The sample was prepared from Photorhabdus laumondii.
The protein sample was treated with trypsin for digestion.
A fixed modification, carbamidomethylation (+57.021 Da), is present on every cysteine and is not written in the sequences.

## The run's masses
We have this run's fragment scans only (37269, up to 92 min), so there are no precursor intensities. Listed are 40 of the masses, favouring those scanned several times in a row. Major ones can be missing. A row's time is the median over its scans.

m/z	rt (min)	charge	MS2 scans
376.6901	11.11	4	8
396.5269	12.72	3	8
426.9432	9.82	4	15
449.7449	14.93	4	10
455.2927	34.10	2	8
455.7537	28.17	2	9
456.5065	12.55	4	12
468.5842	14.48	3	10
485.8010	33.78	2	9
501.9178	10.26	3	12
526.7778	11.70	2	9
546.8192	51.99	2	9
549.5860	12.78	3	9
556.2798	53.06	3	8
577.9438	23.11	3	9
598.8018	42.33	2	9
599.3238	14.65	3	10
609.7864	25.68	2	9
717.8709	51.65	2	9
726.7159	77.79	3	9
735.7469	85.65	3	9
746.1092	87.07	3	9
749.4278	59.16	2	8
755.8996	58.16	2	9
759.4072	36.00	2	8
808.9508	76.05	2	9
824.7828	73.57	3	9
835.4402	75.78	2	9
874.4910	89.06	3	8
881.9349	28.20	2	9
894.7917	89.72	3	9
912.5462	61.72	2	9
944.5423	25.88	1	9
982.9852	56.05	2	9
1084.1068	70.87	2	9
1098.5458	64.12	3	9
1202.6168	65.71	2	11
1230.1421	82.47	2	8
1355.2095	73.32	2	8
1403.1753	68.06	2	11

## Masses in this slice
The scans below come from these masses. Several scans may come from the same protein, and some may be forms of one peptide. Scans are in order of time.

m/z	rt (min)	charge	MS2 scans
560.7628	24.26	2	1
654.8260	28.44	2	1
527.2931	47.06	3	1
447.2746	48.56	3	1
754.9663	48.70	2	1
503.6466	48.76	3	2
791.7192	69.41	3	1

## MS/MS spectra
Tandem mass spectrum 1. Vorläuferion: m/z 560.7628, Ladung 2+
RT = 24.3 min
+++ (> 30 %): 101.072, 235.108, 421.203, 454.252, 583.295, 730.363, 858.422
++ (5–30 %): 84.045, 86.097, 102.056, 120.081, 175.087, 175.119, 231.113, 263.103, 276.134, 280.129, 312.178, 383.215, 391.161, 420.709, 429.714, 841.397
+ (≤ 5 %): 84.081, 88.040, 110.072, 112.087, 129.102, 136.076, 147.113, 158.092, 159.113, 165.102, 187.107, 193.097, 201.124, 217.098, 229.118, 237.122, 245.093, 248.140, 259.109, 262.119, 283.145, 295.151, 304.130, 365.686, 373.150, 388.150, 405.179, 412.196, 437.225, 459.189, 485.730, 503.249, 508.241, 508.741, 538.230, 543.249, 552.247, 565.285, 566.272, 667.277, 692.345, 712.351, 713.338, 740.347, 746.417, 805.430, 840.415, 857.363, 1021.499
Fragment annotation: y1 +R (175.119), y2 +H (312.178), y3 +A (383.215), y4 +A (454.252), y5 +E (583.295), y6 +F (730.363), y6²⁺ (365.686), y7 +Q (858.422), y7²⁺ (429.714), y8²⁺ +F (503.249), b2 +DF (263.103), b3 +Q (391.161), b4 +F (538.230), b5 +E (667.277), y1-NH3 (158.092), y2-NH3 (295.151), y4-NH3 (437.225), y5-H2O (565.285), y5-NH3 (566.272), y5-H2O²⁺ (283.145), y6-H2O (712.351), y6-NH3 (713.338), y7-H2O (840.415), y7-NH3 (841.397), y7-H2O²⁺ (420.709), y7-NH3²⁺ (421.203), b2-H2O (245.093), b3-H2O (373.150), a1 (88.040), a2 (235.108), parent-NH3²⁺ (552.247), int. FQ-CO (248.140), int. FQ (276.134), int. QFE (405.179), imm. E-H2O (84.045), imm. Q (101.072), imm. E (102.056), imm. H (110.072), imm. R-NH3 (112.087), imm. F (120.081)
Top candidate: DFQFEAAHR
How sure: 99%

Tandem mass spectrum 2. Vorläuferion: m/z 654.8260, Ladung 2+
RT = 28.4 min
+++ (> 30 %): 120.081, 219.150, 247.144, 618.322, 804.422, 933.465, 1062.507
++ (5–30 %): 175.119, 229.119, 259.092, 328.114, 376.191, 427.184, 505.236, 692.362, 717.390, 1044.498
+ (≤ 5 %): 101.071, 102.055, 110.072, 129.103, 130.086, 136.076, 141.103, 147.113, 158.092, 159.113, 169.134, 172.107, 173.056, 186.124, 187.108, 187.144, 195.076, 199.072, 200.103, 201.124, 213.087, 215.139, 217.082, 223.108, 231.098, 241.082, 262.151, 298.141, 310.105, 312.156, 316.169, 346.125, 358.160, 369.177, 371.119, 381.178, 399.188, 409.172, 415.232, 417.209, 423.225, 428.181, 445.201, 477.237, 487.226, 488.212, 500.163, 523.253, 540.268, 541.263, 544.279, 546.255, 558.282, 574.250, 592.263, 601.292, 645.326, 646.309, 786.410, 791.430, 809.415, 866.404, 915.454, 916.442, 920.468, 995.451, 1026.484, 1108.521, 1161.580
Fragment annotation: y1 +R (175.119), y2 +S (262.151), y5 +IEN (618.322), y6 +V (717.390), y9 +EES (1062.507), y10 +V (1161.580), b2 +FV (247.144), b3 +E (376.191), b4 +E (505.236), b5 +S (592.263), b7 +VI (804.422), b8 +E (933.465), y1-NH3 (158.092), y4-H2O (487.226), y4-NH3 (488.212), y5-NH3 (601.292), y8-NH3 (916.442), y9-H2O (1044.498), b5-H2O (574.250), b7-H2O (786.410), b8-H2O (915.454), a2 (219.150), a4 (477.237), parent-NH3²⁺ (646.309), int. SV-CO (159.113), int. SV (187.108), int. ES-H2O (199.072), int. VE-CO (201.124), int. ES (217.082), int. VE (229.119), int. EE-CO (231.098), int. EE-H2O (241.082), int. EE (259.092), int. EES-H2O (328.114), int. EES (346.125), int. VEE (358.160), int. VEES (445.201), imm. E (102.055), imm. F (120.081)
Top candidate: FVEESVIENSR
How sure: 99%

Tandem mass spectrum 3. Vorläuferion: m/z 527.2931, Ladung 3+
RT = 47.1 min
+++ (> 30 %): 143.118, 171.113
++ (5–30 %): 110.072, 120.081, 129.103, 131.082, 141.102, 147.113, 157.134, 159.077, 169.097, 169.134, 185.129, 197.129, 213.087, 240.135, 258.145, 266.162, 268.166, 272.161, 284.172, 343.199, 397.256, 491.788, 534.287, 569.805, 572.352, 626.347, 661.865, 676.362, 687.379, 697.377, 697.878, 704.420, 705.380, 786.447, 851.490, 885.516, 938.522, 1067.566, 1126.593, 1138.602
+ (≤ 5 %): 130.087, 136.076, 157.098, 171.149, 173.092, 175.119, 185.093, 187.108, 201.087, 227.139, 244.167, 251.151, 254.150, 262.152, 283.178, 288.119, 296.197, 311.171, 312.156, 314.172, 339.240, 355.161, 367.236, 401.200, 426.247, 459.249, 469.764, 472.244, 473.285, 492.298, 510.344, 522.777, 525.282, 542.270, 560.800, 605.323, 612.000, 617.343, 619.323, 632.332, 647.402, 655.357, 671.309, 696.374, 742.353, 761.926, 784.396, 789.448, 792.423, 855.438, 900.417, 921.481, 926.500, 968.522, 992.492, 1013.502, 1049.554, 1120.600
Fragment annotation: y1 +K (147.113), y2 +H (284.172), y3 +I (397.256), y4 +L (510.344), y5 +H (647.402), y6 +G (704.420), y7 +F (851.490), y7²⁺ (426.247), y8 +S (938.522), y8²⁺ (469.764), y9 +E (1067.566), y9²⁺ (534.287), y10 +A (1138.602), y10²⁺ (569.805), y11²⁺ +L (626.347), y12²⁺ +A (661.865), y13²⁺ +S (705.380), b2 +AV (171.113), b3 +S (258.145), y1-H2O (129.103), y1-NH3 (130.087), y2-H2O (266.162), y9-H2O (1049.554), y9-H2O²⁺ (525.282), y10-H2O (1120.600), y10-H2O²⁺ (560.800), y11-H2O²⁺ (617.343), y13-H2O²⁺ (696.374), b3-H2O (240.135), b4-H2O (311.171), a2 (143.118), int. SA-CO (131.082), int. AL-CO (157.134), int. SA (159.077), int. VS-H2O (169.097), int. AE-CO (173.092), int. AL (185.129), int. VS (187.108), int. AE (201.087), int. HL (251.151), int. SAL-H2O (254.150), int. SAL (272.161), int. AES (288.119), int. LAE (314.172), int. SALA (343.199), int. LAES (401.200), imm. H (110.072), imm. F (120.081)
Top candidate: AVSALAESFGHLIHK
How sure: 99%
Likely also present: GVIPDVKPEQIHLAITESR/4 at m/z 526.30, with b2 (157.098), y1 (175.119), y2 (262.152), b4 (367.236), y5 (605.323), y6 (676.362), y7 (789.448), y8 (926.500)

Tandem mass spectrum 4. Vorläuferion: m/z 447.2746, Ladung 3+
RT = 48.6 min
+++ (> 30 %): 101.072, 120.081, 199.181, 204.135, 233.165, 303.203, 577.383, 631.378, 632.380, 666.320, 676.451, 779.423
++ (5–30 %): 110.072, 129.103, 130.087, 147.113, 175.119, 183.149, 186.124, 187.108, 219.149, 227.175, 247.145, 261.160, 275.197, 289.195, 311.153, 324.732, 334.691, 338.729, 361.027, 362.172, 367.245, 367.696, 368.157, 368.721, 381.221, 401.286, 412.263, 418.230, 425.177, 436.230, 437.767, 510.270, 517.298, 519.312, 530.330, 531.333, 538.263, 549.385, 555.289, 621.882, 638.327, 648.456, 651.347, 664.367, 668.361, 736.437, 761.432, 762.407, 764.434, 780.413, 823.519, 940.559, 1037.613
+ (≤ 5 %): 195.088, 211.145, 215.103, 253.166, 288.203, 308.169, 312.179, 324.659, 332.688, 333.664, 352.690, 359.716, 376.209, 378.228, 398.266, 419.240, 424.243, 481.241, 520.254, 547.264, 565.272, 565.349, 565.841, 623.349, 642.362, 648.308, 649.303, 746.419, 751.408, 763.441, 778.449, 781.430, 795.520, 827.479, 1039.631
Fragment annotation: y1 +K (147.113), y2 +G (204.135), y3 +V (303.203), y4 +D (418.230), y5 +V (517.298), y6 +F (664.367), y6²⁺ (332.688), y7 +V (763.441), y11²⁺ (621.882), b2 +PL (211.145), b3 +R (367.245), b5 +PL (577.383), b5²⁺ (289.195), b6 +V (676.451), b6²⁺ (338.729), b7 +F (823.519), b7²⁺ (412.263), b9 +VD (1037.613), b9²⁺ (519.312), y1-H2O (129.103), y1-NH3 (130.087), y2-H2O (186.124), y2-NH3 (187.108), b3-H2O²⁺ (175.119), a2 (183.149), a5 (549.385), a6 (648.456), a7 (795.520), int. FVD (362.172), imm. F (120.081), y4 13C (419.240)
Top candidate: PLRPLVFVDVGK
How sure: 99%

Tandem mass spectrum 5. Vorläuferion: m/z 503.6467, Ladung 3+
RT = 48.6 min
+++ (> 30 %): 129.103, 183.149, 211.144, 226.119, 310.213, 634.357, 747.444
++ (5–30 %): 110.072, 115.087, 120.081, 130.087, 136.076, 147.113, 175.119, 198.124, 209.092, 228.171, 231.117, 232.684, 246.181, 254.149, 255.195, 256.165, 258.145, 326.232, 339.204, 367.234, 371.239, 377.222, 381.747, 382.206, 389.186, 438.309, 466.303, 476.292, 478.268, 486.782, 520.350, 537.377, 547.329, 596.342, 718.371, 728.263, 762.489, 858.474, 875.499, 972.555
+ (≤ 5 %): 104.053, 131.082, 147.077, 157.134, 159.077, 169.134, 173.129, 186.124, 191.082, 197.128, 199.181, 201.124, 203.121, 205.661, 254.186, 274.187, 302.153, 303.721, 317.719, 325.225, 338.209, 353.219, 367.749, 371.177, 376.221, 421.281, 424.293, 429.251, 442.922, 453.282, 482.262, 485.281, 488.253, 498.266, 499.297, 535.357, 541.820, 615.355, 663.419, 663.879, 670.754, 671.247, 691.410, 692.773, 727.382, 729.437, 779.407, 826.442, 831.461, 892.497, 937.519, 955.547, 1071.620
Fragment annotation: y1 +K (147.113), y2 +V (246.181), y3 +M (377.222), y4 +V (476.292), y5 +A (547.329), y6 +S (634.357), y7 +L (747.444), y8 +Q (875.499), y9 +P (972.555), y9²⁺ (486.782), y10 +V (1071.620), b2 +VK (228.171), b3 +P (325.225), b4 +I (438.309), b5 +V (537.377), b6²⁺ +P (317.719), b7 +Q (762.489), b7²⁺ (381.747), y1-H2O (129.103), y1-NH3 (130.087), y7-H2O (729.437), y8-NH3 (858.474), y8-H2O²⁺ (429.251), y9-NH3²⁺ (478.268), b2-NH3 (211.144), b4-NH3 (421.281), b5-NH3 (520.350), int. SA-CO (131.082), int. SA (159.077), int. VP-CO (169.134), int. LS-CO (173.129), int. VP (197.128), int. PQ-CO (198.124), int. LS (201.124), int. VM-CO (203.121), int. PQ (226.119), int. VM (231.117), int. SAV (258.145), int. AVM (302.153), int. PIV (310.213), int. PQL (339.204), int. SAVM (389.186), int. PQLSAV (596.342), imm. M (104.053)
Top candidate: VKPIVPQLSAVMVK
How sure: 99%

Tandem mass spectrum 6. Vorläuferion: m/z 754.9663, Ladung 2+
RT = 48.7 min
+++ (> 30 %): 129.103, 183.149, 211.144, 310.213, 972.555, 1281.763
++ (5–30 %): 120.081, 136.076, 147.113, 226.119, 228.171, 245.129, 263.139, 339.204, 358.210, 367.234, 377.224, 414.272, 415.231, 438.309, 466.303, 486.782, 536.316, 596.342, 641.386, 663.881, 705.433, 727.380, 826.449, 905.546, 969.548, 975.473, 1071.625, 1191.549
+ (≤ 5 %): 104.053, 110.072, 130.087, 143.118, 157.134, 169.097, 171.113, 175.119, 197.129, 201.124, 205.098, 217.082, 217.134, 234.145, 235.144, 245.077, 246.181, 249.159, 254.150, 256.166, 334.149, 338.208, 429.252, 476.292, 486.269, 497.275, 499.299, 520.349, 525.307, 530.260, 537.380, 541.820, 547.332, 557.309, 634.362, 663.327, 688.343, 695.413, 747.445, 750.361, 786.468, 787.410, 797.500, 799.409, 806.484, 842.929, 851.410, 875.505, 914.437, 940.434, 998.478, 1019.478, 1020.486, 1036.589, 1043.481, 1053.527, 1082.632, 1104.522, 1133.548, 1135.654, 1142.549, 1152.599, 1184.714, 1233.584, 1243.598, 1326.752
Same neutral mass as scan 5, in a different charge state and at about the same time. Shared peaks include scan 5's y4, y5, y6, y7, y8, y9, y9²⁺ and y10.
Fragment annotation: y1 +K (147.113), y2 +V (246.181), y3 +M (377.224), y4 +V (476.292), y5 +A (547.332), y6 +S (634.362), y7 +L (747.445), y8 +Q (875.505), y9 +P (972.555), y9²⁺ (486.782), y10 +V (1071.625), y10²⁺ (536.316), y11 +I (1184.714), y12 +P (1281.763), y12²⁺ (641.386), y13²⁺ +K (705.433), b2 +VK (228.171), b4 +PI (438.309), b5 +V (537.380), y1-H2O (129.103), y1-NH3 (130.087), y8-H2O²⁺ (429.252), b2-NH3 (211.144), b5-NH3 (520.349), int. AV-CO (143.118), int. AV (171.113), int. VP (197.129), int. LS (201.124), int. PQ (226.119), int. PIV (310.213), int. PQL (339.204), int. PQLSA (497.275), int. PQLSAV (596.342), imm. M (104.053)
Top candidate: VKPIVPQLSAVMVK
How sure: 99%

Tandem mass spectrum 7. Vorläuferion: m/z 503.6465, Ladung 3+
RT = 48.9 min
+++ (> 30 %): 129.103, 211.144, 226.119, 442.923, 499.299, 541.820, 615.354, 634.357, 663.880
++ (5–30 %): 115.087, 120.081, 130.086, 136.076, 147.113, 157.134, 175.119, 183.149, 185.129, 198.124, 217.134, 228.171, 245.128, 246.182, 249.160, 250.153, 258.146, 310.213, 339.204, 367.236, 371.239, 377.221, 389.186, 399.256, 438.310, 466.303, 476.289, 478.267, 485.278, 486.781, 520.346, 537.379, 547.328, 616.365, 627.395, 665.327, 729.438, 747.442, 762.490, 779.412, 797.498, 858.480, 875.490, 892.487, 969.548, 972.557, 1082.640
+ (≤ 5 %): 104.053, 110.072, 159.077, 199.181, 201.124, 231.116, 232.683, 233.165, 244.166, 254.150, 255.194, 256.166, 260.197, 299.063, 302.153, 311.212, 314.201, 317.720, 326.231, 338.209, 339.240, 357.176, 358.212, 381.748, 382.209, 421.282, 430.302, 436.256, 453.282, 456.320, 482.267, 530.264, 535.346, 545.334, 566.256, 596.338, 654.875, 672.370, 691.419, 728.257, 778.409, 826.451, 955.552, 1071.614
The same neutral mass as scan 6, in a different charge state and at about the same time. Shared peaks include scan 6's y4, y5, y6, y7, y8, y9, y9²⁺ and y10.
Fragment annotation: y1 +K (147.113), y2 +V (246.182), y3 +M (377.221), y4 +V (476.289), y5 +A (547.328), y6 +S (634.357), y7 +L (747.442), y8 +Q (875.490), y9 +P (972.557), y9²⁺ (486.781), y10 +V (1071.614), b2 +VK (228.171), b4 +PI (438.310), b5 +V (537.379), b6²⁺ +P (317.720), b7 +Q (762.490), b7²⁺ (381.748), y1-H2O (129.103), y1-NH3 (130.086), y7-H2O (729.438), y8-NH3 (858.480), y9-NH3²⁺ (478.267), b2-NH3 (211.144), b4-NH3 (421.282), b5-NH3 (520.346), int. SAV (258.146), int. AVM (302.153), int. PIV (310.213), int. PQL (339.204), int. KPI (339.240), int. SAVM (389.186), int. PQLSAV (596.338), imm. M (104.053), int. PIV 13C (311.212)
Top candidate: VKPIVPQLSAVMVK
How sure: 99%
Likely also present: ALPFIGDGLKPVQR/3 at m/z 504.30, with y1 (175.119), b2 (185.129), y4 (499.299), y5 (627.395), y7 (797.498), y9 (969.548), y10 (1082.640)

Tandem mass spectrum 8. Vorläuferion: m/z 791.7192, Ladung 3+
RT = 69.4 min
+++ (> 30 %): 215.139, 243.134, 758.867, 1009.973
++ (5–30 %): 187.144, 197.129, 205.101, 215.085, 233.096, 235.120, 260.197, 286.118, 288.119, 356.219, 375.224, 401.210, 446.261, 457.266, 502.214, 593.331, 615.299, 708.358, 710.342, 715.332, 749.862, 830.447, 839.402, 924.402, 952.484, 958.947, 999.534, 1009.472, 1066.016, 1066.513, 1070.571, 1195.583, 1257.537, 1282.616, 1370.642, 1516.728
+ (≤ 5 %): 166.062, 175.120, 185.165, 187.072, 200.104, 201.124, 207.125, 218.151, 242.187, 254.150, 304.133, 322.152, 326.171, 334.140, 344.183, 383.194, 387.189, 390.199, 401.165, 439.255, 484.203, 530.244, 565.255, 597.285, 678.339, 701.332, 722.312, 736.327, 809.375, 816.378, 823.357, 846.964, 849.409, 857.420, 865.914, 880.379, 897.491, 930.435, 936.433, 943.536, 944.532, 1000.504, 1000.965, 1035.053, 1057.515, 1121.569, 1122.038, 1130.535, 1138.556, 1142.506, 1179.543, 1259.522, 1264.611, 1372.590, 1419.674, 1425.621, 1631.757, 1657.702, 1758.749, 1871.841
Fragment annotation: y2 +LK (260.197), y3 +D (375.224), y4 +A (446.261), y5 +F (593.331), y6 +D (708.358), y7 +M (839.402), y8 +I (952.484), y9 +W (1138.556), y10 +G (1195.583), y11 +S (1282.616), y12 +H (1419.674), y12²⁺ (710.342), y13 +P (1516.728), y13²⁺ (758.867), y14 +D (1631.757), y14²⁺ (816.378), y15²⁺ +V (865.914), y16²⁺ +E (930.435), y17²⁺ +G (958.947), y18²⁺ +T (1009.472), y19²⁺ +I (1066.016), y20²⁺ +E (1130.535), b2 +LE (243.134), b3 +I (356.219), b4 +T (457.266), b8 (857.420), y2-H2O (242.187), y11-H2O (1264.611), y12-H2O²⁺ (701.332), y13-H2O²⁺ (749.862), y18-NH3²⁺ (1000.965), b4-H2O (439.255), a2 (215.139), int. GE (187.072), int. PH-CO (207.125), int. PH (235.120), int. TGE (288.119), int. PHS (322.152), int. EIT-H2O (326.171), int. DFA (334.140), int. EIT (344.183), int. TGEV (387.189), int. GEVD (401.165), int. EITG (401.210), int. PHSGW (565.255), int. PHSGWI (678.339), y18²⁺ 13C (1009.973), y19²⁺ 13C (1066.513)
Top candidate: LEITGEVDPHSGWIMDFADLK
How sure: 99%
Likely also present: MTAAGFTLAGADHAIIPVMLGDAK/3 at m/z 791.08, with y2 (218.151), b2 (233.096), b3 (304.133), y4 (390.199), y8 (830.447), y9 (943.536)

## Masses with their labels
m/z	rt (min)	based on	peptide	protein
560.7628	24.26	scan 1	DFQFEAAHR	queD
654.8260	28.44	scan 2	FVEESVIENSR	RES domain-containing protein (A0A6L9JKU7)
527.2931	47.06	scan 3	AVSALAESFGHLIHK	RES domain-containing protein (A0A6L9JKU7)
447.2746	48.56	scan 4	PLRPLVFVDVGK	RES domain-containing protein (A0A6L9JKU7)
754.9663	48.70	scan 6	VKPIVPQLSAVMVK	queD
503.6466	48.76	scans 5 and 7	VKPIVPQLSAVMVK	queD
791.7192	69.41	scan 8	LEITGEVDPHSGWIMDFADLK	queD

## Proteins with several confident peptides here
- Scans 1, 5, 6, 7 and 8: 3 peptides of 6-carboxy-5,6,7,8-tetrahydropterin synthase (queD, A0A6L9JMC3). These scans cover residues 8-16, 38-58 and 95-108 of its 120 residues.
- Scans 2, 3 and 4: 3 peptides of RES domain-containing protein (GPY51_05415, A0A6L9JKU7). These scans cover residues 76-90, 95-105 and 111-122 of its 227 residues.